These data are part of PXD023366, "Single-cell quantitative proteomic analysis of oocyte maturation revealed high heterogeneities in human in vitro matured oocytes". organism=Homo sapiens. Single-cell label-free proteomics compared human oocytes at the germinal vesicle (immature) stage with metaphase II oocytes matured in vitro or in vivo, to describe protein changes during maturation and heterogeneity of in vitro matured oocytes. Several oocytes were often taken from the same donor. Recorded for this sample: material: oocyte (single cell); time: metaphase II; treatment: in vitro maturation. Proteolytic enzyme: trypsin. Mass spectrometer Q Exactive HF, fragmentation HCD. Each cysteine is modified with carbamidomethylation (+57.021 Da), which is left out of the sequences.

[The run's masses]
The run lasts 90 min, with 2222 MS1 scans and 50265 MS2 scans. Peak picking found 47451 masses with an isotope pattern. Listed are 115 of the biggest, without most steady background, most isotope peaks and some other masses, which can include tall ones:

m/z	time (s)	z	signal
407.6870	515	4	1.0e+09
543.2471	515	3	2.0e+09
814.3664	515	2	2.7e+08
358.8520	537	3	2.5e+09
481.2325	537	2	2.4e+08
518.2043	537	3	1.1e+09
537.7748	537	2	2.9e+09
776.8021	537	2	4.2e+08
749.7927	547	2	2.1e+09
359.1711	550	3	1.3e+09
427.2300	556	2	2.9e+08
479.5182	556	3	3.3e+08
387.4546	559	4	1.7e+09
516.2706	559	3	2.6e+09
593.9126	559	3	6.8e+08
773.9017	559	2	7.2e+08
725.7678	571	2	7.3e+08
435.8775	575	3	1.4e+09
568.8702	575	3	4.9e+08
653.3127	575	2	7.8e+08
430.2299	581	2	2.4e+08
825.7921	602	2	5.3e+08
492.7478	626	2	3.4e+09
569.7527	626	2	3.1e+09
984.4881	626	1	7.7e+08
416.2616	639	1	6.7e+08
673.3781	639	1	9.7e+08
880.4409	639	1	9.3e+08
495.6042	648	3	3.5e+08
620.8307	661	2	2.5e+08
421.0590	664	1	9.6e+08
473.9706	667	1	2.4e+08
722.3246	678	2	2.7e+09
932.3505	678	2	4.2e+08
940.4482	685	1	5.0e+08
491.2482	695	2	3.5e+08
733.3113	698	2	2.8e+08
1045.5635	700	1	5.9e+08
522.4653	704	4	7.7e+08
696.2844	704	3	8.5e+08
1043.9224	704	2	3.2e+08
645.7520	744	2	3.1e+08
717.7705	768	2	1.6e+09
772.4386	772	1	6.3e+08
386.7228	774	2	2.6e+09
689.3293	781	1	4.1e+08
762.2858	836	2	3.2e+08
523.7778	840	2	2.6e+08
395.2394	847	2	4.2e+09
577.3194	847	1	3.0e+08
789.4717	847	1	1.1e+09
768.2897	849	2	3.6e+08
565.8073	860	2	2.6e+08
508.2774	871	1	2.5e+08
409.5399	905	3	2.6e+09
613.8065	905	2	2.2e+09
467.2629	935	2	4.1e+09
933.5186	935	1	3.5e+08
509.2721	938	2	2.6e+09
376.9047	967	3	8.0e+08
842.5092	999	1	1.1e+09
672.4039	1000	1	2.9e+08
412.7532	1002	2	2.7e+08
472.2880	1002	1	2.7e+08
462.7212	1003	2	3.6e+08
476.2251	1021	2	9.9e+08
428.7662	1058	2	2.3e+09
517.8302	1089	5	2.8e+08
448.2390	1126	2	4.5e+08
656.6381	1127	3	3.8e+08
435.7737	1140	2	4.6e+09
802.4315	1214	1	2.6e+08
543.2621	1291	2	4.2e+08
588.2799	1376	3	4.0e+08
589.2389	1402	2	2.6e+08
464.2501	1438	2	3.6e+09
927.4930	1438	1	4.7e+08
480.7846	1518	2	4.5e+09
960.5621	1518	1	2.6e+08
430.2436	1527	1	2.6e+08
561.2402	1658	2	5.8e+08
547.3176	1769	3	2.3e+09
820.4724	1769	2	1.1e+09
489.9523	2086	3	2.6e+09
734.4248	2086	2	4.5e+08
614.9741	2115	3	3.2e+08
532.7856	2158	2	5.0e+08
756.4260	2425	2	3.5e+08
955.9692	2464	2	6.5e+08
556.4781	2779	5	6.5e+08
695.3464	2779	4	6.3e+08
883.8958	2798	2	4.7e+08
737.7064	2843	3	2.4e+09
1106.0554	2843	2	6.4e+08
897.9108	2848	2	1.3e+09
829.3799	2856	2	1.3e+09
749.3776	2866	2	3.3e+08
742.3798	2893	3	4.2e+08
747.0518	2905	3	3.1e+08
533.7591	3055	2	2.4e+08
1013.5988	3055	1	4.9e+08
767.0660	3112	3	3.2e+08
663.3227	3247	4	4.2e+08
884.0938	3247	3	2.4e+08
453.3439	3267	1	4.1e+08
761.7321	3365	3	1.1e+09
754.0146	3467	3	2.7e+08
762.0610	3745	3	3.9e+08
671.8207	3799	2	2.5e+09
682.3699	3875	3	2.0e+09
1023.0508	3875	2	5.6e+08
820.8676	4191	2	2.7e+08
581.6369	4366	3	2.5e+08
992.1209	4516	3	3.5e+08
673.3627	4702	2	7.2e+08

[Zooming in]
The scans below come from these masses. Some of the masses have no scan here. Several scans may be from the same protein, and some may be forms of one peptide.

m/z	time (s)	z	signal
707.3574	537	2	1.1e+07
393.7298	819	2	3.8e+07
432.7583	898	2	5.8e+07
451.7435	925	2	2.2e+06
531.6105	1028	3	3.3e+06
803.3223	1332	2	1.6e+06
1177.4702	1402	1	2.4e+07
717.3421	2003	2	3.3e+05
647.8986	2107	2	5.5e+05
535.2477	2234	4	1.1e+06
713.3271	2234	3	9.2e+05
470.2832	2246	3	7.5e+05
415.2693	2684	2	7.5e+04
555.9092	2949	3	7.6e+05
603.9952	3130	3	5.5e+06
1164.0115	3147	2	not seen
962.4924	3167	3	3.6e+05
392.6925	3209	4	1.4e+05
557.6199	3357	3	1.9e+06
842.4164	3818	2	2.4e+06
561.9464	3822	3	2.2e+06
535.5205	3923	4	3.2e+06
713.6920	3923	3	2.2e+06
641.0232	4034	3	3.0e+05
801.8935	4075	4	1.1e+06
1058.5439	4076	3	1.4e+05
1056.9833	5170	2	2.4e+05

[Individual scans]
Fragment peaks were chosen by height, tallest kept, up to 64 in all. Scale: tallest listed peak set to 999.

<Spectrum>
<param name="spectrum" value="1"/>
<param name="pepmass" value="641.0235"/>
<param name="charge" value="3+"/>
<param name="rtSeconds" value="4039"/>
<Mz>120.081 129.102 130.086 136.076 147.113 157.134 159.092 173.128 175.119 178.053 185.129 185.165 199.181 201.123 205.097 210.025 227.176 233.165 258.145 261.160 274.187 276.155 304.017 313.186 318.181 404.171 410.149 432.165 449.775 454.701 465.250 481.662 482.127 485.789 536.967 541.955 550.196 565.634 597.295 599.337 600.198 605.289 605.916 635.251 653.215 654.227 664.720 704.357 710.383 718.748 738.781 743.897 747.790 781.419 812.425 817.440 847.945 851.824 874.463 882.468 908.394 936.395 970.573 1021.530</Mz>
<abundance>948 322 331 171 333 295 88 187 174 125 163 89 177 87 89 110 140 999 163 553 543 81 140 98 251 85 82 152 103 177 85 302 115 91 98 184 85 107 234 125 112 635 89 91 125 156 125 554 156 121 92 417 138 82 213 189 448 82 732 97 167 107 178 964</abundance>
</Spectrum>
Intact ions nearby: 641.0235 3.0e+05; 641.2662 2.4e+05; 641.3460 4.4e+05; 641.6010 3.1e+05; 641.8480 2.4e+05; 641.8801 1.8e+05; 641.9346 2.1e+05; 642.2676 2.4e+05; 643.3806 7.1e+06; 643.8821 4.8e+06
Candidates, best first:
1. ILAHGELVLATAISSFTR + a sodium ion in place of a proton (+21.982 Da) (site open) [40%]
2. something else [60%]
Source protein: Transducin-like enhancer protein 6 (TLE6, Q9H808), if the peptide is right
Identified fragments: y1+ +R at 175.12, y5+ at 597.30, y6+ +I at 710.38, y7+ +A at 781.42, y8+ +T at 882.47, y14++ at 743.90, y15++ +H at 812.43, y15+++ at 541.96, y16++ +A at 847.95, y16+++ at 565.63, b2+ +IL at 227.18, a2+ at 199.18, immonium F at 120.08

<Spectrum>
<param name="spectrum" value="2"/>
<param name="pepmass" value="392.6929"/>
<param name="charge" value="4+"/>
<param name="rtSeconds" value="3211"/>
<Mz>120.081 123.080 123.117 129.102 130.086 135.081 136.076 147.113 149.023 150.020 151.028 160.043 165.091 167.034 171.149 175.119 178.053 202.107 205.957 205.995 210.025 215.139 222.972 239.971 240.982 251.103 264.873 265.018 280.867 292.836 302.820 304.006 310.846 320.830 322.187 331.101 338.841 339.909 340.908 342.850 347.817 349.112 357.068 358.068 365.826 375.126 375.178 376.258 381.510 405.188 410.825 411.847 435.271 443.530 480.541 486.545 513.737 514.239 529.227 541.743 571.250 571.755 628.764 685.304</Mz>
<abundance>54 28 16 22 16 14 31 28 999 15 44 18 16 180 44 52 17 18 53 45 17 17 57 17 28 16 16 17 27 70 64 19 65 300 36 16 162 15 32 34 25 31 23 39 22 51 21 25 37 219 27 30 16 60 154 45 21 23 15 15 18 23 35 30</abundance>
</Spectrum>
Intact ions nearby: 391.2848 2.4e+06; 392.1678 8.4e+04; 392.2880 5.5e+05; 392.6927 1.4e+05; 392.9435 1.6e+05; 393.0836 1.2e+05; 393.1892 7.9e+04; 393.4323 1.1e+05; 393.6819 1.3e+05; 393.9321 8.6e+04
Candidates, best first:
1. VVLDDKDYFLFR with a calcium ion in place of two protons (+37.947 Da) (unlocalised) [40%]
2. something else [60%]
Source protein: 10 kDa heat shock protein, mitochondrial (HSPE1, P61604), if the peptide is right
Identified fragments: y1+ +R at 175.12, y2+ +F at 322.19, y3+ +L at 435.27, y7++ at 513.74, y8++ +D at 571.25, y9++ +D at 628.76, y10++ +L at 685.30, a2+ at 171.15, immonium F at 120.08, immonium Y at 136.08, y7++ 13C at 514.24, y8++ 13C at 571.76

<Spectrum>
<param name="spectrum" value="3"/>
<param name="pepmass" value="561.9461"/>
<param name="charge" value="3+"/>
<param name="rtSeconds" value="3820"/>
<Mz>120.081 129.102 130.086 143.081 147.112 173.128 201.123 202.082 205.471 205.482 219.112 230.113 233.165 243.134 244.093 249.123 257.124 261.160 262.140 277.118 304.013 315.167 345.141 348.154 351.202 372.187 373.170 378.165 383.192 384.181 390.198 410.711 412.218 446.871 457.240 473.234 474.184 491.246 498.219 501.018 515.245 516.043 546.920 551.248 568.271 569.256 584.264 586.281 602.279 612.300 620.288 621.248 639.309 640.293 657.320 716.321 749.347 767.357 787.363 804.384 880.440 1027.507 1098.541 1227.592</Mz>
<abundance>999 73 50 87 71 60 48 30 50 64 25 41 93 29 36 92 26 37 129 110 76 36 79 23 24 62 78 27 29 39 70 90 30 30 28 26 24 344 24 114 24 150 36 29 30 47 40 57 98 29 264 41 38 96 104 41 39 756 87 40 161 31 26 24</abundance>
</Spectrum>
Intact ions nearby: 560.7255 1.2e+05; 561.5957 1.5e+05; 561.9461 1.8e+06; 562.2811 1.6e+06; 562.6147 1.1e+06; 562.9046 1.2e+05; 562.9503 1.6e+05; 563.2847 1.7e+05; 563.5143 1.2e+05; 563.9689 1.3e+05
Candidates, best first:
1. AANSLEAFIFETQDK [99%]
Source protein: Hypoxia up-regulated protein 1 (HYOU1, Q9Y4L1)
Identified fragments: y1+ +K at 147.11, y2+ +D at 262.14, y3+ +Q at 390.20, y4+ +T at 491.25, y5+ +E at 620.29, y6+ +F at 767.36, y6++ at 384.18, y7+ +I at 880.44, y8+ +F at 1027.51, y9+ +A at 1098.54, y10+ +E at 1227.59, b2+ +AA at 143.08, b3+ +N at 257.12, b5+ +SL at 457.24, b6+ +E at 586.28, b7+ +A at 657.32, b8+ +F at 804.38, y1-H2O+ at 129.10, y1-NH3+ at 130.09, y3-H2O+ at 372.19, y3-NH3+ at 373.17, y4-H2O+ at 473.23, y5-H2O+ at 602.28, y6-H2O+ at 749.35, b6-H2O+ at 568.27, b6-NH3+ at 569.26, b7-H2O+ at 639.31, b7-NH3+ at 640.29, b8-NH3+ at 787.36, int. SL-CO at 173.13, int. SL at 201.12, int. NS at 202.08, int. AF at 219.11, int. TQ at 230.11, int. FI-CO at 233.17, int. LE at 243.13, int. QD at 244.09, int. FE-CO at 249.12, int. FI at 261.16, int. FE at 277.12, int. NSL at 315.17, int. TQD at 345.14, int. EAF at 348.15, int. FET at 378.17, int. ETQD at 474.18, immonium F at 120.08

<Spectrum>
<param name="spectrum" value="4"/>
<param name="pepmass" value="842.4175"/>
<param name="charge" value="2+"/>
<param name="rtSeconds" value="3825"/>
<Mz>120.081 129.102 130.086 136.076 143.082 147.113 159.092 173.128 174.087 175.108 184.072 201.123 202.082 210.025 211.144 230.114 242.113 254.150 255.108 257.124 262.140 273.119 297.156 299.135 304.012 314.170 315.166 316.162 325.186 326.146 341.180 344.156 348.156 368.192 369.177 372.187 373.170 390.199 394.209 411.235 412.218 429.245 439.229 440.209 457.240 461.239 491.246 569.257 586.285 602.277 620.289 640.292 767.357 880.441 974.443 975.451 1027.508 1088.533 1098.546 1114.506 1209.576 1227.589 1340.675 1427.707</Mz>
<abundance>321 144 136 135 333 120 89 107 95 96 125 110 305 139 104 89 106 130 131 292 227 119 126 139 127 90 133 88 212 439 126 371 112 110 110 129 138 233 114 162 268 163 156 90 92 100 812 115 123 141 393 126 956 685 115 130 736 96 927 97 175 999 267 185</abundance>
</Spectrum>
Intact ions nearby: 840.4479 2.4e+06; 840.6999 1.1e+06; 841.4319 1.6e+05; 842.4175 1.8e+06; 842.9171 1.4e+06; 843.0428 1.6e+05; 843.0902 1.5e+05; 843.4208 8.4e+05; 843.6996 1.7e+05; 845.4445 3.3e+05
Same neutral mass as scan 3, at another charge and at about the same time. Shared peaks include scan 3's y3+, y4+, y5+, y6+, y7+, y8+, y9+ and y10+.
Candidates, best first:
1. AANSLEAFIFETQDK [99%]
Source protein: Hypoxia up-regulated protein 1 (HYOU1, Q9Y4L1)
Identified fragments: y1+ +K at 147.11, y2+ +D at 262.14, y3+ +Q at 390.20, y4+ +T at 491.25, y5+ +E at 620.29, y6+ +F at 767.36, y7+ +I at 880.44, y8+ +F at 1027.51, y9+ +A at 1098.55, y10+ +E at 1227.59, y11+ +L at 1340.68, y12+ +S at 1427.71, b2+ +AA at 143.08, b3+ +N at 257.12, b4+ +S at 344.16, b5+ +L at 457.24, b6+ +E at 586.29, y1-H2O+ at 129.10, y1-NH3+ at 130.09, y3-H2O+ at 372.19, y3-NH3+ at 373.17, y5-H2O+ at 602.28, y10-H2O+ at 1209.58, b4-H2O+ at 326.15, b5-H2O+ at 439.23, b5-NH3+ at 440.21, b6-NH3+ at 569.26, b7-NH3+ at 640.29, a4+ at 316.16, a5+ at 429.25, int. SL-CO at 173.13, int. NS-CO at 174.09, int. NS-H2O at 184.07, int. SL at 201.12, int. NS at 202.08, int. TQ at 230.11, int. ANS-H2O at 255.11, int. ANS at 273.12, int. NSL-H2O at 297.16, int. LEA at 314.17, int. NSL at 315.17, int. EAF at 348.16, int. LEAF at 461.24, immonium F at 120.08

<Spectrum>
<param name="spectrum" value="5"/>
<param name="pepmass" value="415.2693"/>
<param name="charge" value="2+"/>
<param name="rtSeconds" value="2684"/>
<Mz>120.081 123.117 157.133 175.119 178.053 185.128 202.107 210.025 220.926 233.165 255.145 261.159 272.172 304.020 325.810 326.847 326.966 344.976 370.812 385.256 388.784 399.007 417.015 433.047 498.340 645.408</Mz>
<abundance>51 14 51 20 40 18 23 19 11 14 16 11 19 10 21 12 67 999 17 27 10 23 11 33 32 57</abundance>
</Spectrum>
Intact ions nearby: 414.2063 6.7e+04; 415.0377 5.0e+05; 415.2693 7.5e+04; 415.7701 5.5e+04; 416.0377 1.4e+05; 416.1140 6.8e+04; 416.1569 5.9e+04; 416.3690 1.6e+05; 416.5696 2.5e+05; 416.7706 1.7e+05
Candidates, best first:
1. ALLFIPR [55%]
2. ALFLIPR [5%]
3. something else [40%]
Source protein: Heat shock protein HSP 90-beta (HSP90AB1, P08238) (or a close relative), if the peptide is right
Identified fragments for the first candidate: y1+ +R at 175.12, y2+ +P at 272.17, y3+ +I at 385.26, y5+ +LF at 645.41, b2+ +AL at 185.13, y2-NH3+ at 255.15, a2+ at 157.13, immonium F at 120.08

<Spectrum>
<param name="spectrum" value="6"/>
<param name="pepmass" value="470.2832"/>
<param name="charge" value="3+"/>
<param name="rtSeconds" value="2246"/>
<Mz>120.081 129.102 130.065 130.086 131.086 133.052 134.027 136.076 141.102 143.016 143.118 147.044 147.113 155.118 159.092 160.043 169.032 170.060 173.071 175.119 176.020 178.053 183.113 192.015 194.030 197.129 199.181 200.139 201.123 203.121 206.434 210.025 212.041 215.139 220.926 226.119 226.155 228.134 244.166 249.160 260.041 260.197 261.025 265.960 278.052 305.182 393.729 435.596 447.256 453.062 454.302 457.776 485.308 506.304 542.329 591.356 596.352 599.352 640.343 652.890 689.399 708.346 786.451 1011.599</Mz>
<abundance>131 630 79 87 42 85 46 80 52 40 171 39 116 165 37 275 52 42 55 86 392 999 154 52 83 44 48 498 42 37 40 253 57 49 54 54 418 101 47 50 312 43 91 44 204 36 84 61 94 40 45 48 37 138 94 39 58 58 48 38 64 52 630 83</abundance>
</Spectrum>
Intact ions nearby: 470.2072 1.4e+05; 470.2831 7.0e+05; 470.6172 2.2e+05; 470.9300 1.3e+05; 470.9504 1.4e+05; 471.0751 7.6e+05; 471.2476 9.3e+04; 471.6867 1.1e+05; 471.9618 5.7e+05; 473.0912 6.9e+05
Candidates, best first:
1. NLGIPKPFGPQIK [99%]
Source protein: Inactive protein-arginine deiminase type-6 (PADI6, Q6TGC4)
Identified fragments: y1+ +K at 147.11, y2+ +I at 260.20, y4+ +PQ at 485.31, y5+ +G at 542.33, y6+ +F at 689.40, y7+ +P at 786.45, y7++ at 393.73, y8++ +K at 457.78, y9+ +P at 1011.60, y9++ at 506.30, y11++ +GI at 591.36, b2+ +NL at 228.13, y1-H2O+ at 129.10, y1-NH3+ at 130.09, a2+ at 200.14, int. PFGPQI at 640.34, immonium F at 120.08

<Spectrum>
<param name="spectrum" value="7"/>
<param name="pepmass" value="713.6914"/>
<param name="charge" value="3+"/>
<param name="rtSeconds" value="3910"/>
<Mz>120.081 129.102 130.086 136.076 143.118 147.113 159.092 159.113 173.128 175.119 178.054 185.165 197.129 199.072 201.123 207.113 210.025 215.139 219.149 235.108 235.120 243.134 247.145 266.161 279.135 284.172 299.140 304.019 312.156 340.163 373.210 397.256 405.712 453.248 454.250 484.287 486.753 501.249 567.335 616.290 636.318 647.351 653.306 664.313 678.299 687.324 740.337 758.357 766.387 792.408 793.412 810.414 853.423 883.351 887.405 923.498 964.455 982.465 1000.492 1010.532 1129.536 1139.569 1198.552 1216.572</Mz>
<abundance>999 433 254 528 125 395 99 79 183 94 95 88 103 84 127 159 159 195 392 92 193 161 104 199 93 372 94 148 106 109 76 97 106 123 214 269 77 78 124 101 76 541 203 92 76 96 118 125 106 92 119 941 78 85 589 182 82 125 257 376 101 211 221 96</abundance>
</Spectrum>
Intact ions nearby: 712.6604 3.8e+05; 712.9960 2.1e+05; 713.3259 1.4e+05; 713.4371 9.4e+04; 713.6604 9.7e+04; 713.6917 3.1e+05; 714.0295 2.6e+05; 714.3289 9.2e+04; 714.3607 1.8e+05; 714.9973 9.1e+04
Candidates, best first:
1. FSPHFAAELESIYYSLHK [99%]
Source protein: Transducin-like enhancer protein 6 (TLE6, Q9H808)
Identified fragments: y1+ +K at 147.11, y2+ +H at 284.17, y3+ +L at 397.26, y4+ +S at 484.29, y5+ +Y at 647.35, y6+ +Y at 810.41, y6++ at 405.71, y7+ +I at 923.50, y8+ +S at 1010.53, y9+ +E at 1139.57, b2+ +FS at 235.11, b5+ +PHF at 616.29, b6+ +A at 687.32, b7+ +A at 758.36, b8+ +E at 887.41, b9+ +L at 1000.49, b10+ +E at 1129.54, b11+ +S at 1216.57, y1-H2O+ at 129.10, y1-NH3+ at 130.09, y2-H2O+ at 266.16, y6-H2O+ at 792.41, y7-H2O++ at 453.25, b11-H2O+ at 1198.55, a2+ at 207.11, int. SI-CO at 173.13, int. SI at 201.12, int. EL-CO at 215.14, int. PH at 235.12, int. EL at 243.13, int. YSLH at 501.25, int. PHFAAE at 653.31, immonium F at 120.08, immonium Y at 136.08

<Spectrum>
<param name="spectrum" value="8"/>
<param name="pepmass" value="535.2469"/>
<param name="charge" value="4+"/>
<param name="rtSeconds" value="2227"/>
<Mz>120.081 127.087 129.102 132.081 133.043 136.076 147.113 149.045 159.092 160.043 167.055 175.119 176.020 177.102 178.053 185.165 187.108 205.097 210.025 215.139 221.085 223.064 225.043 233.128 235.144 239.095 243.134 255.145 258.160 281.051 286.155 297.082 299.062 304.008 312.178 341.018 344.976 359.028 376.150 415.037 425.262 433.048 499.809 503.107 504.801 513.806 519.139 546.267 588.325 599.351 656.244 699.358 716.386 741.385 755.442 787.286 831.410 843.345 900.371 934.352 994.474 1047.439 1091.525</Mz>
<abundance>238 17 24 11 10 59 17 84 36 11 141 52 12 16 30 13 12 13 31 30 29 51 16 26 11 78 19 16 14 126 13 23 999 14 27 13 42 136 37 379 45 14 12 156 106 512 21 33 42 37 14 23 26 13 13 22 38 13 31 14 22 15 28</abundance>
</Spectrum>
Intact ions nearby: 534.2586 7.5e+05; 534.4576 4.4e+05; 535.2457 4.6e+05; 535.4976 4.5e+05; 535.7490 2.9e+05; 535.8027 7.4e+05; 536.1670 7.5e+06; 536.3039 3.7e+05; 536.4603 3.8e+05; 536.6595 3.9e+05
Candidates, best first:
1. FGCETHAMLPYDQYLHR [99%]
Source protein: Glucose-6-phosphate isomerase (GPI, P06744)
Identified fragments: y1+ +R at 175.12, y2+ +H at 312.18, y3+ +L at 425.26, y4+ +Y at 588.33, y5+ +Q at 716.39, y6+ +D at 831.41, y7+ +Y at 994.47, y8+ +P at 1091.53, y8++ at 546.27, b2+ +FG at 205.10, b8+ at 934.35, b9+ +L at 1047.44, y4-NH3++ at 286.16, y5-NH3+ at 699.36, a2+ at 177.10, immonium F at 120.08, immonium C(cam) at 133.04, immonium Y at 136.08

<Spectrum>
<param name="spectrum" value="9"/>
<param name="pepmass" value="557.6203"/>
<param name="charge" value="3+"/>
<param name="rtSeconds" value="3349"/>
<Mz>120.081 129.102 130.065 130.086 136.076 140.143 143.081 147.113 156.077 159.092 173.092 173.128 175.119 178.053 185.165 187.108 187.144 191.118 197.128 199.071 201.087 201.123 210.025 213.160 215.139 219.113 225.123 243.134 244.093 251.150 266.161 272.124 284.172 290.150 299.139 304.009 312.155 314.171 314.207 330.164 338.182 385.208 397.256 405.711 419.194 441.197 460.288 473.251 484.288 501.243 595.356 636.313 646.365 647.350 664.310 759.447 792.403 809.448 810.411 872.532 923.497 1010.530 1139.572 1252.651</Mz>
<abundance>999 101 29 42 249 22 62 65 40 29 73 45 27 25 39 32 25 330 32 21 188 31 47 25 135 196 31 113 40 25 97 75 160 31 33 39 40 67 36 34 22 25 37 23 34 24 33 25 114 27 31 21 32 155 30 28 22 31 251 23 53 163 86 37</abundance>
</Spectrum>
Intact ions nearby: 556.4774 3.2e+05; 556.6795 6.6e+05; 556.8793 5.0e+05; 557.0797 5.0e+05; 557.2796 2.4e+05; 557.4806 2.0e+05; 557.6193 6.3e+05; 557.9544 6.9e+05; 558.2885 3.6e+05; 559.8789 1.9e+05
Against scan 7, the neutral mass is about 468.21 Da lighter. The peaks in common include scan 7's y3+, y4+, y5+, y6+, y6++, y7+, y8+ and y9+. Shifted by that mass: that scan's b6+ to 219.11 (b2+ here), b7+ to 290.15 (b3+ here), b8+ to 419.19 (b4+ here).
Candidates, best first:
1. FAAELESIYYSLHK [99%]
Source protein: Transducin-like enhancer protein 6 (TLE6, Q9H808)
Identified fragments: y1+ +K at 147.11, y2+ +H at 284.17, y3+ +L at 397.26, y4+ +S at 484.29, y5+ +Y at 647.35, y6+ +Y at 810.41, y6++ at 405.71, y7+ +I at 923.50, y8+ +S at 1010.53, y9+ +E at 1139.57, y10+ +L at 1252.65, b2+ +FA at 219.11, b3+ +A at 290.15, b4+ +E at 419.19, y1-H2O+ at 129.10, y1-NH3+ at 130.09, y2-H2O+ at 266.16, y6-H2O+ at 792.40, a2+ at 191.12, int. AA at 143.08, int. AE-CO at 173.09, int. SI-CO at 173.13, int. AE at 201.09, int. SI at 201.12, int. EL-CO at 215.14, int. EL-H2O at 225.12, int. EL at 243.13, int. LH at 251.15, int. AAE at 272.12, int. LES-H2O at 312.16, int. AEL at 314.17, int. LES at 330.16, int. SLH at 338.18, int. AAEL at 385.21, int. YSLH at 501.24, immonium F at 120.08, immonium Y at 136.08

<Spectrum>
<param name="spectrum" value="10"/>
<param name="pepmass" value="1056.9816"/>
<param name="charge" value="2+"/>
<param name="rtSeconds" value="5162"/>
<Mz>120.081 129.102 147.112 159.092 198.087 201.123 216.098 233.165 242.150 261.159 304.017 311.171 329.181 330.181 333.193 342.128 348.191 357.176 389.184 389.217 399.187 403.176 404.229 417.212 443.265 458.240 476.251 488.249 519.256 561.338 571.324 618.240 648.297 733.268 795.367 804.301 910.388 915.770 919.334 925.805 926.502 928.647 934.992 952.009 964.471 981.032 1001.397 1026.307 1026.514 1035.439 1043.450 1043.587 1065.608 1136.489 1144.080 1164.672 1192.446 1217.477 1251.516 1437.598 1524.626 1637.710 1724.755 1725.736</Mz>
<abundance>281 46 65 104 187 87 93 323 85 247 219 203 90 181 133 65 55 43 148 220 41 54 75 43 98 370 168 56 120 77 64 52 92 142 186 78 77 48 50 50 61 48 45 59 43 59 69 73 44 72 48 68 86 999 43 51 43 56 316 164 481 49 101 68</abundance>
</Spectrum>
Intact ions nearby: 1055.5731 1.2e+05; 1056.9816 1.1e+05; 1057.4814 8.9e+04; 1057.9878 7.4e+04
Candidates, best first:
1. FLQSISWDPEDFEDAWK [99%]
Source protein: Transducin-like enhancer protein 6 (TLE6, Q9H808)
Identified fragments: y1+ +K at 147.11, y2+ +W at 333.19, y3+ +A at 404.23, y4+ +D at 519.26, y5+ +E at 648.30, y6+ +F at 795.37, y7+ +D at 910.39, y9+ +PE at 1136.49, y10+ +D at 1251.52, y11+ +W at 1437.60, y12+ +S at 1524.63, y13+ +I at 1637.71, y14+ +S at 1724.76, b2+ +FL at 261.16, b3+ +Q at 389.22, b4+ +S at 476.25, y1-H2O+ at 129.10, b4-H2O+ at 458.24, b5-H2O+ at 571.32, a2+ at 233.17, int. QS-H2O at 198.09, int. SI at 201.12, int. QS at 216.10, int. LQ at 242.15, int. LQS-H2O at 311.17, int. LQS at 329.18, int. DPE at 342.13, int. PEDFE at 618.24, int. PEDFED at 733.27, immonium F at 120.08, immonium W at 159.09

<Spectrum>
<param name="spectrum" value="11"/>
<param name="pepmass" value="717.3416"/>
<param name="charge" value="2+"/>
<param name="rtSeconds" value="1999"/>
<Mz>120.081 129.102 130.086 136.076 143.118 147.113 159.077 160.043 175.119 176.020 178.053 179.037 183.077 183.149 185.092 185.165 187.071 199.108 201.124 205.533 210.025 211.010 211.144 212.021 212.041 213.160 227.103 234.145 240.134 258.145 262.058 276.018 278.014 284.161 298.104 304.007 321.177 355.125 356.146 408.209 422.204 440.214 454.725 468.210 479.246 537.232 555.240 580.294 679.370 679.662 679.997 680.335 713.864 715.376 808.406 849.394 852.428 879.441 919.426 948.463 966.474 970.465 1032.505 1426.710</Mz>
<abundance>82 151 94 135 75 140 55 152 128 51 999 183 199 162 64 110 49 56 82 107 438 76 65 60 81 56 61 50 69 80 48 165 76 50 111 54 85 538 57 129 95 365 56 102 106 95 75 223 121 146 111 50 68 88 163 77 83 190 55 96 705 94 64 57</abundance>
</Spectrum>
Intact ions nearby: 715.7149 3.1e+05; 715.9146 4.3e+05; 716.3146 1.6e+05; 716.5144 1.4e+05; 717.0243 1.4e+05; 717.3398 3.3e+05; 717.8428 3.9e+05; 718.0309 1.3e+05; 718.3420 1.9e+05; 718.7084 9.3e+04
Candidates, best first:
1. (pyro)-QADGISAEVTASSSK [99%]
Source protein: Bone morphogenetic protein 15 (BMP15, O95972)
Identified fragments: y1+ +K at 147.11, y2+ +S at 234.15, y3+ +S at 321.18, y4+ +S at 408.21, y5+ +A at 479.25, y6+ +T at 580.29, y8+ +EV at 808.41, y9+ +A at 879.44, y10+ +S at 966.47, b2+ +(pyro)-QA at 183.08, b3+ +D at 298.10, b4+ +G at 355.13, b5+ +I at 468.21, b6+ +S at 555.24, y1-H2O+ at 129.10, y1-NH3+ at 130.09, y10-H2O+ at 948.46, b6-H2O+ at 537.23, a5+ at 440.21, int. GIS-H2O at 240.13, int. GIS at 258.15

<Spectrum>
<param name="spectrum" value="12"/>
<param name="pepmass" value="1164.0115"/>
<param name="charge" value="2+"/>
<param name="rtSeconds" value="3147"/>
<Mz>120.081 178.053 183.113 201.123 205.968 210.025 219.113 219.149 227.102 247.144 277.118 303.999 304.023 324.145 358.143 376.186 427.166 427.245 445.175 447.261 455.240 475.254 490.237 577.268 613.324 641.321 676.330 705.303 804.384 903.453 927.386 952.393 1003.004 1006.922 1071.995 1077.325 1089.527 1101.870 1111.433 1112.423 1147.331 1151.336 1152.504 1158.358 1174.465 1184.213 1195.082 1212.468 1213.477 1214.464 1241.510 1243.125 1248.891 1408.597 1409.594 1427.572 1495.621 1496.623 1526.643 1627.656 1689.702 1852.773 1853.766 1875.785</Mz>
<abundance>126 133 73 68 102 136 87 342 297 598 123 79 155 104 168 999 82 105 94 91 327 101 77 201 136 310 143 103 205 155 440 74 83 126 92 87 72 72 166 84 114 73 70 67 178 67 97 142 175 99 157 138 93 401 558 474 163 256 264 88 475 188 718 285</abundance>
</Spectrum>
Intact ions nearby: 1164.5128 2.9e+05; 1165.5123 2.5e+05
Candidates, best first:
1. VFEVPEMSPVTCCDVSSNNR [99%]
Source protein: Transducin-like enhancer protein 6 (TLE6, Q9H808)
Identified fragments: y4+ at 490.24, y5+ +S at 577.27, y6+ +V at 676.33, y9+ +CCD at 1111.43, y10+ +T at 1212.47, y12+ +PV at 1408.60, y13+ +S at 1495.62, y16+ +PEM at 1852.77, b2+ +VF at 247.14, b3+ +E at 376.19, b4+ +V at 475.25, a2+ at 219.15, a4+ at 447.26, int. PEM at 358.14, int. PEMS at 445.18, immonium F at 120.08, y10+ 13C at 1213.48, y12+ 13C at 1409.59, y13+ 13C at 1496.62

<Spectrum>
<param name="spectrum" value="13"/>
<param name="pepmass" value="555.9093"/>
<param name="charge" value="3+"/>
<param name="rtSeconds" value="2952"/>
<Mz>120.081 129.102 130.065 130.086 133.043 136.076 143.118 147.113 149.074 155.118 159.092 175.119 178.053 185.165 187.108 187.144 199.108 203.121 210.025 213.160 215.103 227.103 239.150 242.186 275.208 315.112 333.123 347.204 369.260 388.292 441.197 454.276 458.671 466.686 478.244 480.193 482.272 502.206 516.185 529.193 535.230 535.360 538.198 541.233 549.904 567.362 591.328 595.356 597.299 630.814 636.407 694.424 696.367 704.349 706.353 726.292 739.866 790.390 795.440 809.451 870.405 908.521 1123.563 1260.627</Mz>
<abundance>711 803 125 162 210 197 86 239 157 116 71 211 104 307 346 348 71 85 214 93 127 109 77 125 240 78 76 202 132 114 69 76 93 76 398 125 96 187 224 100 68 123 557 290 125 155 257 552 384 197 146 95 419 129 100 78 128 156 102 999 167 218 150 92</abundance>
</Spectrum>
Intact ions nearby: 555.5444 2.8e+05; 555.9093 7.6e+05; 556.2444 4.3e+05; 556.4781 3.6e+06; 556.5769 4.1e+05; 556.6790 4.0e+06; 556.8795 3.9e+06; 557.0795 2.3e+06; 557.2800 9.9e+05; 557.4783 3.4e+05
Candidates, best first:
1. TLQESSFEDIMATR plus a calcium ion in place of two protons (+37.947 Da), site not determined [40%]
2. something else [60%]
Source protein: Transducin-like enhancer protein 6 (TLE6, Q9H808), if the peptide is right
Identified fragments: y1+ +R at 175.12, y3+ +AT at 347.20, y4+ +M at 478.24, y5+ +I at 591.33, y6+ +D at 706.35, y12++ at 726.29, a2+ at 187.14, parent-H2O+++ at 549.90, immonium F at 120.08

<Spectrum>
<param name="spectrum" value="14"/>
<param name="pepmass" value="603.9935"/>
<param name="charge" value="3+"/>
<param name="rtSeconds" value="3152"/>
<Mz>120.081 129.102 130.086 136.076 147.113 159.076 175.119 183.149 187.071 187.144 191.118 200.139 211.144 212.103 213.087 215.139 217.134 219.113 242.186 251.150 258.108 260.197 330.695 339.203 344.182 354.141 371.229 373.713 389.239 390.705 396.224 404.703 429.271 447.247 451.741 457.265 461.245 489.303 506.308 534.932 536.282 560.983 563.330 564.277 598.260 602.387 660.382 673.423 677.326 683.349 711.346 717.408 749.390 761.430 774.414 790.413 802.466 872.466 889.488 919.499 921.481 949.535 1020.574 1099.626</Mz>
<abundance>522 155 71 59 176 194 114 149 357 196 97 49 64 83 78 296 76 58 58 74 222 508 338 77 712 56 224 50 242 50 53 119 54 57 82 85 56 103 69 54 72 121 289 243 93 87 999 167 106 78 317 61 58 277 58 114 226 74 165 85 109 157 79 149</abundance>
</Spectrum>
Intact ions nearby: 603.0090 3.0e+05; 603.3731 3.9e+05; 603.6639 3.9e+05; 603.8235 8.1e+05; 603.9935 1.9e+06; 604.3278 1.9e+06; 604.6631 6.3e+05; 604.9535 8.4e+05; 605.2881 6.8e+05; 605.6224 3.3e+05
Candidates, best first:
1. FPESHLPIQTPGAFLR [99%]
Source protein: Transducin-like enhancer protein 6 (TLE6, Q9H808)
Identified fragments: y1+ +R at 175.12, y4+ +AFL at 506.31, y5+ +G at 563.33, y6+ +P at 660.38, y6++ at 330.70, y7+ +T at 761.43, y8+ +Q at 889.49, y10+ +PI at 1099.63, b5+ at 598.26, b6+ +L at 711.35, b7++ +P at 404.70, b8+ +I at 921.48, b8++ at 461.25, y8-NH3+ at 872.47, y14-H2O++ at 774.41, a2+ at 217.13, a6+ at 683.35, int. PIQ at 339.20, int. ESH at 354.14, int. PESHL at 564.28, immonium F at 120.08
Another precursor seems to contribute: DAAFEALGTALK (2+, m/z 603.82): y1+ at 147.11, b2+ at 187.07, b3+ at 258.11, y2+ at 260.20, y5+ at 489.30, y6+ at 602.39, y7+ at 673.42, y8+ at 802.47, y9+ at 949.54, y10+ at 1020.57

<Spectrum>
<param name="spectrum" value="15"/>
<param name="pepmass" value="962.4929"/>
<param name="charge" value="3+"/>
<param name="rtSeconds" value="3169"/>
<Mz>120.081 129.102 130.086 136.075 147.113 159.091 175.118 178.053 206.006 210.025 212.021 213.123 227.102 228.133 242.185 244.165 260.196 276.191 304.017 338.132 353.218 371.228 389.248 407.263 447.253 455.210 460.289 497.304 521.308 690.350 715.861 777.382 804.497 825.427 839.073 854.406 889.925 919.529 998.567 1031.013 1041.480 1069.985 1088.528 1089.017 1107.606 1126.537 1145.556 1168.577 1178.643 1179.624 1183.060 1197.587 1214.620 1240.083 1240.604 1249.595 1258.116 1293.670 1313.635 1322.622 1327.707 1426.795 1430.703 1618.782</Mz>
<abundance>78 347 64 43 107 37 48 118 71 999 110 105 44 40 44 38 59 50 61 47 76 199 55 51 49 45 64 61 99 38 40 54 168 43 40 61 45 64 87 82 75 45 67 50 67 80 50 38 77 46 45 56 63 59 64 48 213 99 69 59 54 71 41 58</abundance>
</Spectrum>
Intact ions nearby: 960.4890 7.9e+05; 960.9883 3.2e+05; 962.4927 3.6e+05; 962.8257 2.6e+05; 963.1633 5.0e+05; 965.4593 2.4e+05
Candidates, best first:
1. KIEPELDGSAQVTSHDASTN(deam)GLINFIK [99%]
Source protein: Glucose-6-phosphate isomerase (GPI, P06744)
Identified fragments: y1+ +K at 147.11, y2+ +I at 260.20, y3+ +F at 407.26, y4+ +N at 521.31, y7+ +GLI at 804.50, y8+ +N(deam) at 919.53, y10+ +ST at 1107.61, y11+ +A at 1178.64, y12+ +D at 1293.67, y13+ +H at 1430.70, y13++ at 715.86, y15+ +TS at 1618.78, y20++ at 1031.01, y21++ +D at 1088.53, y24++ +PEL at 1258.12, y24+++ at 839.07, y25++ +E at 1322.62, b2+ +KI at 242.19, b3+ +E at 371.23, b7+ at 825.43, b11+ at 1168.58, b16++ at 854.41, b17++ +A at 889.93, b20++ +STN(deam) at 1041.48, b21++ +G at 1069.99, b22++ +L at 1126.54, b23++ +I at 1183.06, b24++ +N at 1240.08, b25++ +F at 1313.64, y1-H2O+ at 129.10, y1-NH3+ at 130.09, y24-NH3++ at 1249.60, b3-H2O+ at 353.22, int. EP at 227.10, int. QV at 228.13, int. PELD at 455.21, immonium F at 120.08

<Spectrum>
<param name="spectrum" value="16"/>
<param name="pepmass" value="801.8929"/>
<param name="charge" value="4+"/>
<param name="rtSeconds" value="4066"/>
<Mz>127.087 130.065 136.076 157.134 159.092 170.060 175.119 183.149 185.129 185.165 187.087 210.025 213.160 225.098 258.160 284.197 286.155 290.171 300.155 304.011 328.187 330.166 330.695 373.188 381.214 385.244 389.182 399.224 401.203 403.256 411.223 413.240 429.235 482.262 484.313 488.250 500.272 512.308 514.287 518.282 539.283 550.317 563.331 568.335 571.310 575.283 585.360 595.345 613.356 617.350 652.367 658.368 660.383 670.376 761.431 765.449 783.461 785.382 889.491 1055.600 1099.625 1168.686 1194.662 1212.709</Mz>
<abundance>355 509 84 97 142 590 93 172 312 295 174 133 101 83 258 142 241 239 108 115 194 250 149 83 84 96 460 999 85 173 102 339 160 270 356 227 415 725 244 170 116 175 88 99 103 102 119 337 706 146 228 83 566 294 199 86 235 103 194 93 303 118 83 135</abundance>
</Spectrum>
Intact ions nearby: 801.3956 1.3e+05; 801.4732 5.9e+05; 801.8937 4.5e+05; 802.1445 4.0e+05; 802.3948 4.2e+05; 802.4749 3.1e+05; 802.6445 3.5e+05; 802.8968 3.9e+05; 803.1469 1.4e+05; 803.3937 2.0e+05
Candidates, best first:
1. VWSLTGQVAEDRFPESHLPIQTPGAFLR and an iron(III) ion in place of three protons (+52.911 Da), position not fixed by the fragments [40%]
2. something else [60%]
Source protein: Transducin-like enhancer protein 6 (TLE6, Q9H808), if the peptide is right
Identified fragments: y1+ +R at 175.12, y5+ at 563.33, y6+ +P at 660.38, y6++ at 330.70, y7+ +T at 761.43, y8+ +Q at 889.49, y10+ +PI at 1099.63, y10++ at 550.32, y11+ +L at 1212.71, b2+ +VW at 286.16, b3+ +S at 373.19, a2+ at 258.16, immonium W at 159.09

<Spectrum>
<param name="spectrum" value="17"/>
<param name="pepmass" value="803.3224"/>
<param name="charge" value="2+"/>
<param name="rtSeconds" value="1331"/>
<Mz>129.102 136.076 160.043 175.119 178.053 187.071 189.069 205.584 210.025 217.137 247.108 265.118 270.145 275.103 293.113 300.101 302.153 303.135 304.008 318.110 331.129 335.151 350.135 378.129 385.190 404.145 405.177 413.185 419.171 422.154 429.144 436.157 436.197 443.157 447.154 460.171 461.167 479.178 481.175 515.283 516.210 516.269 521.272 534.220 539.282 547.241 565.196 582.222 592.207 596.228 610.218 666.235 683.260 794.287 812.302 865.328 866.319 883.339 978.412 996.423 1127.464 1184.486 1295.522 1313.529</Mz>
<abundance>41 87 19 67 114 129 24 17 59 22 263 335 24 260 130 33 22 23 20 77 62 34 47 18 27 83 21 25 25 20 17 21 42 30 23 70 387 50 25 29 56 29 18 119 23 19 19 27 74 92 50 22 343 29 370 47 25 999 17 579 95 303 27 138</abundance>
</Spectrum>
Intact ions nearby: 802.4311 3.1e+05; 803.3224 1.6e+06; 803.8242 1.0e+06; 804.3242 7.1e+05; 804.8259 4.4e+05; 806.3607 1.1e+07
Candidates, best first:
1. EYEGMIAESCTCR [99%]
Source protein: Bone morphogenetic protein 15 (BMP15, O95972)
Identified fragments: y1+ +R at 175.12, y2+ +C at 335.15, y3+ +T at 436.20, y4+ +C at 596.23, y5+ +S at 683.26, y6+ +E at 812.30, y7+ +A at 883.34, y8+ +I at 996.42, y9+ +M at 1127.46, y10+ +G at 1184.49, y11+ +E at 1313.53, b2+ +EY at 293.11, b3+ +E at 422.15, b4+ +G at 479.18, b5+ +M at 610.22, y3-NH3+ at 419.17, y5-NH3+ at 666.24, y6-H2O+ at 794.29, y7-H2O+ at 865.33, y7-NH3+ at 866.32, y8-H2O+ at 978.41, y11-H2O+ at 1295.52, b2-H2O+ at 275.10, b3-H2O+ at 404.15, b4-H2O+ at 461.17, b5-H2O+ at 592.21, a2+ at 265.12, a5+ at 582.22, int. EG at 187.07, int. GM at 189.07, int. EGM-H2O at 300.10, int. GMI at 302.15, int. EGM at 318.11, int. YEG at 350.14, int. YEGM at 481.18, immonium Y at 136.08

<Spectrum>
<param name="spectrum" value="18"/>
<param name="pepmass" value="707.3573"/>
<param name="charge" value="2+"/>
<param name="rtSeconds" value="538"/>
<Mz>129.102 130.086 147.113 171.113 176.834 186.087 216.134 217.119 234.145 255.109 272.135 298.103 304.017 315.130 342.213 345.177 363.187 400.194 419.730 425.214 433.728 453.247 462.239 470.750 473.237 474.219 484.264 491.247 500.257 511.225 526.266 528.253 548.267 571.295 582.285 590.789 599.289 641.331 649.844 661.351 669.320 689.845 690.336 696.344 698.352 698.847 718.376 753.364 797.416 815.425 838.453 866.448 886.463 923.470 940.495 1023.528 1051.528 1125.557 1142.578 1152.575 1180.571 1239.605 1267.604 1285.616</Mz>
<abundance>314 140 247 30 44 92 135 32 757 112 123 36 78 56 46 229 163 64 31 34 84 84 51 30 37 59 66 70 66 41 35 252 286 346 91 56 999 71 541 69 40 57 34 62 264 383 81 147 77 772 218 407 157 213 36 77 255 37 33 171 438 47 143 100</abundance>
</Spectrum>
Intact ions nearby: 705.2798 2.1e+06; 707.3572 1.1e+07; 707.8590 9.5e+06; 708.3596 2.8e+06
Candidates, best first:
1. DRQQAPGLGQESK [99%]
Source protein: Transducin-like enhancer protein 6 (TLE6, Q9H808)
Identified fragments: y1+ +K at 147.11, y2+ +S at 234.15, y3+ +E at 363.19, y4+ +Q at 491.25, y5+ +G at 548.27, y6+ +L at 661.35, y7+ +G at 718.38, y8+ +P at 815.43, y9+ +A at 886.46, y11+ +QQ at 1142.58, y12++ +R at 649.84, b2+ +DR at 272.14, b3+ +Q at 400.19, b4+ +Q at 528.25, b5+ +A at 599.29, b6+ +P at 696.34, b7+ +G at 753.36, b8+ +L at 866.45, b8++ at 433.73, b9+ +G at 923.47, b9++ at 462.24, b10+ +Q at 1051.53, b10++ at 526.27, b11+ +E at 1180.57, b11++ at 590.79, b12+ +S at 1267.60, y1-H2O+ at 129.10, y1-NH3+ at 130.09, y2-H2O+ at 216.13, y2-NH3+ at 217.12, y3-H2O+ at 345.18, y4-H2O+ at 473.24, y4-NH3+ at 474.22, y8-H2O+ at 797.42, y11-NH3+ at 1125.56, y12-NH3++ at 641.33, b2-NH3+ at 255.11, b4-NH3+ at 511.23, b8-NH3++ at 425.21, a4+ at 500.26, a5+ at 571.30, a8+ at 838.45, a10+ at 1023.53, a11+ at 1152.58, a12+ at 1239.61, parent-H2O++ at 698.35, parent-NH3++ at 698.85, int. GL at 171.11, int. GQ at 186.09, int. GQE at 315.13, int. PGLGQ at 453.25, int. RQQA at 484.26, int. PGLGQE at 582.29

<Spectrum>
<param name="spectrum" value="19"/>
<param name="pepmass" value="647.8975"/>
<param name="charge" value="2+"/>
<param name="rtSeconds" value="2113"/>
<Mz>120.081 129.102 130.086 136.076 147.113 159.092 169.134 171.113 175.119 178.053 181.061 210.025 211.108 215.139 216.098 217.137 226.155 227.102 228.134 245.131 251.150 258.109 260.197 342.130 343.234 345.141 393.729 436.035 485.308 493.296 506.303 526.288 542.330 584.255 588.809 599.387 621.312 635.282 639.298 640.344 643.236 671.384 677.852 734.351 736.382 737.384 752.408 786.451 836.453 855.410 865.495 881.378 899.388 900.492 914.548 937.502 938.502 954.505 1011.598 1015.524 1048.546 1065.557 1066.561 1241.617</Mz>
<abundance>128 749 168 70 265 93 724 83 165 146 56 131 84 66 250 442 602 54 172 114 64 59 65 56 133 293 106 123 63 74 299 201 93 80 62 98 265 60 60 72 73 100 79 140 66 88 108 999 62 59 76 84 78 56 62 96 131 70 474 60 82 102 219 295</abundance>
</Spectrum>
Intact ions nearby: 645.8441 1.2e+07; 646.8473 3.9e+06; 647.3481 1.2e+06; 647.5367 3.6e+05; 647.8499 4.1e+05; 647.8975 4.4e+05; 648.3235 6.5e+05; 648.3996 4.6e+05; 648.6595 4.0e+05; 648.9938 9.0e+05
Against scan 6, this peptide measures about 114.05 Da lighter. The peaks in common include that scan's y1+, y2+, y4+, y5+, y7+, y7++, y9+ and y9++.
Candidates, best first:
1. LGIPKPFGPQIK [99%]
Source protein: Inactive protein-arginine deiminase type-6 (PADI6, Q6TGC4)
Identified fragments: y1+ +K at 147.11, y2+ +I at 260.20, y4+ +PQ at 485.31, y5+ +G at 542.33, y7+ +PF at 786.45, y7++ at 393.73, y8+ +K at 914.55, y9+ +P at 1011.60, y9++ at 506.30, b2+ +LG at 171.11, y1-H2O+ at 129.10, y1-NH3+ at 130.09, int. PFGPQI at 640.34, immonium F at 120.08

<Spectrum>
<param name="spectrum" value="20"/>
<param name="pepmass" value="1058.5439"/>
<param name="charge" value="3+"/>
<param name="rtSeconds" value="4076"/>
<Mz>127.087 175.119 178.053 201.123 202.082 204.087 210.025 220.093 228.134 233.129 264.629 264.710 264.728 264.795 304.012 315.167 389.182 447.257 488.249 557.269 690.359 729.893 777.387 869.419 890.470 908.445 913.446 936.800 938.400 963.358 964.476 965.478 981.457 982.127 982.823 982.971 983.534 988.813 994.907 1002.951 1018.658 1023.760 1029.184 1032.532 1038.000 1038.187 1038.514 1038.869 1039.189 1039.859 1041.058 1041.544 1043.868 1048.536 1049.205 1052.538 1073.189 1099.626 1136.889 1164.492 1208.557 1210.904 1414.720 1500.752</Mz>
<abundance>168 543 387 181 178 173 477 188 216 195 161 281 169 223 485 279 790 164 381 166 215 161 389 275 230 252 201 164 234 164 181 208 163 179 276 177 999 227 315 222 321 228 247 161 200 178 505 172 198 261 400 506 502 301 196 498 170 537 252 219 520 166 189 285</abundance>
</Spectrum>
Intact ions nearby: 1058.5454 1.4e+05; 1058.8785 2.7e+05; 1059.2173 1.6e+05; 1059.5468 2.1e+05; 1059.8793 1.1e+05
Candidates, best first:
1. VWSLTGQVAEDRFPESHLPIQTPGAFLR + a sodium ion in place of a proton (+21.982 Da) (site open) [40%]
2. something else [60%]
Source protein: Transducin-like enhancer protein 6 (TLE6, Q9H808), if the peptide is right
Identified fragments: y1+ +R at 175.12, y10+ at 1099.63, y17++ at 983.53, y18++ +D at 1041.06, b11+ at 1208.56, b15++ at 869.42, b17++ +SH at 981.46, b18++ +L at 1038.00, y18-NH3++ at 1032.53, parent-H2O+++ at 1052.54, int. WSLT at 488.25

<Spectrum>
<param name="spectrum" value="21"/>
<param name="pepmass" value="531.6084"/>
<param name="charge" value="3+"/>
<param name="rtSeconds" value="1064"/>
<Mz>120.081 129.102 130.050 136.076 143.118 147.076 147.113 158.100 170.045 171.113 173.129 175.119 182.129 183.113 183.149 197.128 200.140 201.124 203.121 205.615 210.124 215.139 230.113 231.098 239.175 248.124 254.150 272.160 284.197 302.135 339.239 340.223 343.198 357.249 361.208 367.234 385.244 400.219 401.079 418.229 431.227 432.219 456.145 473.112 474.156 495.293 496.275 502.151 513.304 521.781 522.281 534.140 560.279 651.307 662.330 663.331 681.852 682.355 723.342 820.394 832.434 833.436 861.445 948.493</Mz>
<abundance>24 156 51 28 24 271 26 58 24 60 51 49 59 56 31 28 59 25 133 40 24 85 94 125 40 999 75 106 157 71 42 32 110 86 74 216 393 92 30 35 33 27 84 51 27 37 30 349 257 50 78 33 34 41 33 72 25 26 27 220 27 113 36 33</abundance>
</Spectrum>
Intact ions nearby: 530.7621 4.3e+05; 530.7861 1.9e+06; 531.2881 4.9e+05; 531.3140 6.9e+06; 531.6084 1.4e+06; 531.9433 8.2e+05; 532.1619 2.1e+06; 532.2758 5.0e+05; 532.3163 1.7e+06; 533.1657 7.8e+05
Candidates, best first:
1. MVTEALKPYSSGGPR [80%]
2. something else [20%]
Source protein: Glucose-6-phosphate isomerase (GPI, P06744), if the peptide is right
Identified fragments: y1+ +R at 175.12, y6+ at 560.28, y7+ +Y at 723.34, y8+ +P at 820.39, y9+ +K at 948.49, y13++ at 681.85, y10-H2O++ at 522.28, a2+ at 203.12, immonium Y at 136.08, y13++ 13C at 682.36

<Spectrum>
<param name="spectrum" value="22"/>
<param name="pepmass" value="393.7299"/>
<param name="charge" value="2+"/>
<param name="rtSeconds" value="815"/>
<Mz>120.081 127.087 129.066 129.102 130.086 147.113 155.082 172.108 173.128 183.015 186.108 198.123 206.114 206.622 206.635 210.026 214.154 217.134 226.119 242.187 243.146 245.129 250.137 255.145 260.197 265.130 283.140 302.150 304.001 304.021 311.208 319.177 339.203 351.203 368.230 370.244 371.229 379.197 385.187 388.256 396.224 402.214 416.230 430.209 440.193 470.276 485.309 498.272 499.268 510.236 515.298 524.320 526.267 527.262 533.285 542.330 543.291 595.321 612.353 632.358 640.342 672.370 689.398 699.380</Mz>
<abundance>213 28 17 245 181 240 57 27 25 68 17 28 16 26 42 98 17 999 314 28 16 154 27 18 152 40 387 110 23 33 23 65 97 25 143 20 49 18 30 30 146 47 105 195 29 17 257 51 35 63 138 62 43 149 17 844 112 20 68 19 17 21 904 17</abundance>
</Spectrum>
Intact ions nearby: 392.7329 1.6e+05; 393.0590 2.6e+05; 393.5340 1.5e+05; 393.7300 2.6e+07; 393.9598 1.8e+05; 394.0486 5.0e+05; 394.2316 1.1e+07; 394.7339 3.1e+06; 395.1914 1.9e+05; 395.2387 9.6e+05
Against scan 19, this peptide measures about 508.34 Da lighter. Recurring here: scan 19's y1+, y2+, y4+ and y5+.
Candidates, best first:
1. PFGPQIK [99%]
Source protein: Inactive protein-arginine deiminase type-6 (PADI6, Q6TGC4)
Identified fragments: y1+ +K at 147.11, y2+ +I at 260.20, y3+ +Q at 388.26, y4+ +P at 485.31, y5+ +G at 542.33, y6+ +F at 689.40, b2+ +PF at 245.13, b3+ +G at 302.15, b5+ +PQ at 527.26, b6+ +I at 640.34, y1-H2O+ at 129.10, y1-NH3+ at 130.09, y2-H2O+ at 242.19, y3-H2O+ at 370.24, y3-NH3+ at 371.23, y6-NH3+ at 672.37, b5-NH3+ at 510.24, a2+ at 217.13, a5+ at 499.27, a6+ at 612.35, int. GP-CO at 127.09, int. GP at 155.08, int. PQ-CO at 198.12, int. PQ at 226.12, int. GPQ at 283.14, int. PQI at 339.20, int. GPQI at 396.22, int. FGPQ at 430.21, immonium F at 120.08

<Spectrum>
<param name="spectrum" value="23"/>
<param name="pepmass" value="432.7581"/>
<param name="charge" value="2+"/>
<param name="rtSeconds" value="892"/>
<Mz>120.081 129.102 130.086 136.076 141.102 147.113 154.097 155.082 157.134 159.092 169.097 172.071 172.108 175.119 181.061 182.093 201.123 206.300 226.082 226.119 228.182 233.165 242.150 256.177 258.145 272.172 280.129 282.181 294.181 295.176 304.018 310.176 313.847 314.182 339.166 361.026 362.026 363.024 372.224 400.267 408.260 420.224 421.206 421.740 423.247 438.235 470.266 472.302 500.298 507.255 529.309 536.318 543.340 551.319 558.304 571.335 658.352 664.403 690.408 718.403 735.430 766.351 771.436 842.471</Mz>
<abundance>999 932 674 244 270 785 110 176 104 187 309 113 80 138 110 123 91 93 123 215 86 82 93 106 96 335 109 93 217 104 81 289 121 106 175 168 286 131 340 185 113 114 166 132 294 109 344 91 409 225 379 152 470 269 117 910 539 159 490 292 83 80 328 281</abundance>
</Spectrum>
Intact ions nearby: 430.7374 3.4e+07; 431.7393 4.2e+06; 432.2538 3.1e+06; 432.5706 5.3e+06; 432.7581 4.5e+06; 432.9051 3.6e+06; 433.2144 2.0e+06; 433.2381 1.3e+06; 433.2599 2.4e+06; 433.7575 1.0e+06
Candidates, best first:
1. RVPFAFK [75%]
2. QALLQYK selected as M+1 [5%]
3. something else [20%]
Source protein: Inactive protein-arginine deiminase type-6 (PADI6, Q6TGC4), if the peptide is right
Identified fragments for the first candidate: y1+ +K at 147.11, y2+ +F at 294.18, b2+ +RV at 256.18, b4+ +PF at 500.30, b5+ +A at 571.34, b6+ +F at 718.40, y1-H2O+ at 129.10, y1-NH3+ at 130.09, a2+ at 228.18, a4+ at 472.30, a5+ at 543.34, a6+ at 690.41, immonium F at 120.08

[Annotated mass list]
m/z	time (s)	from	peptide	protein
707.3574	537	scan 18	DRQQAPGLGQESK	TLE6
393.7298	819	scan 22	PFGPQIK	PADI6
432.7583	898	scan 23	RVPFAFK (uncertain)	PADI6, if the peptide is right
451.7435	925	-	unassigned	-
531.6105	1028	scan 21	MVTEALKPYSSGGPR (uncertain)	GPI, if the peptide is right
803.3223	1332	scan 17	EYEGMIAESCTCR	BMP15
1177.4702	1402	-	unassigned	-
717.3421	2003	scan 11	(pyro)-QADGISAEVTASSSK	BMP15
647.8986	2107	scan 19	LGIPKPFGPQIK	PADI6
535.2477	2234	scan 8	FGCETHAMLPYDQYLHR	GPI
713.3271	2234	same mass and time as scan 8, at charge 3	FGCETHAMLPYDQYLHR	GPI
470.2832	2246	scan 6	NLGIPKPFGPQIK	PADI6
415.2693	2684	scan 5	ALLFIPR (uncertain)	HSP90AB1 (or a close relative), if the peptide is right
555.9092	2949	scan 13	TLQESSFEDIMATR, carrying a calcium ion in place of two protons (+37.947 Da) at an undetermined site (only a guess)	TLE6, if the peptide is right
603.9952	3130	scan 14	FPESHLPIQTPGAFLR	TLE6
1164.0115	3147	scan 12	VFEVPEMSPVTCCDVSSNNR	TLE6
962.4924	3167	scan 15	KIEPELDGSAQVTSHDASTN(deam)GLINFIK	GPI
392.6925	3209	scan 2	VVLDDKDYFLFR plus a calcium ion in place of two protons (+37.947 Da), site not determined (only a guess)	HSPE1, if the peptide is right
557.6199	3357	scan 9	FAAELESIYYSLHK	TLE6
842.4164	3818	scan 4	AANSLEAFIFETQDK	HYOU1
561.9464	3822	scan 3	AANSLEAFIFETQDK	HYOU1
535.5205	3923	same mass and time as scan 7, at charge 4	FSPHFAAELESIYYSLHK	TLE6
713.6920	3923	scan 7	FSPHFAAELESIYYSLHK	TLE6
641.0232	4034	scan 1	ILAHGELVLATAISSFTR plus a sodium ion in place of a proton (+21.982 Da), site not determined (only a guess)	TLE6, if the peptide is right
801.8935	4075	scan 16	VWSLTGQVAEDRFPESHLPIQTPGAFLR, carrying an iron(III) ion in place of three protons (+52.911 Da) at an undetermined site (only a guess)	TLE6, if the peptide is right
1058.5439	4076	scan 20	VWSLTGQVAEDRFPESHLPIQTPGAFLR + a sodium ion in place of a proton (+21.982 Da) (site open) (only a guess)	TLE6, if the peptide is right
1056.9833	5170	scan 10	FLQSISWDPEDFEDAWK	TLE6

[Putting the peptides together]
- Scans 6, 19 and 22: 3 peptides of Inactive protein-arginine deiminase type-6 (PADI6, Q6TGC4). These scans cover residues 626-638 of its 694 residues. Scan 23 may belong here too.
- Scans 7, 9, 10, 12, 14 and 18: 6 peptides of Transducin-like enhancer protein 6 (TLE6, Q9H808). These scans cover residues 46-63, 179-191, 243-259, 323-338 and 536-555 of its 572 residues. Scans 1, 13, 16 and 20 may belong here too.
- Scans 8 and 15: 2 peptides of Glucose-6-phosphate isomerase (GPI, P06744). These scans cover residues 331-347 and 524-550 of its 558 residues. Scan 21 may belong here too.
- Scans 11 and 17: 2 peptides of Bone morphogenetic protein 15 (BMP15, O95972). These scans cover residues 268-282 and 380-392 of its 392 residues.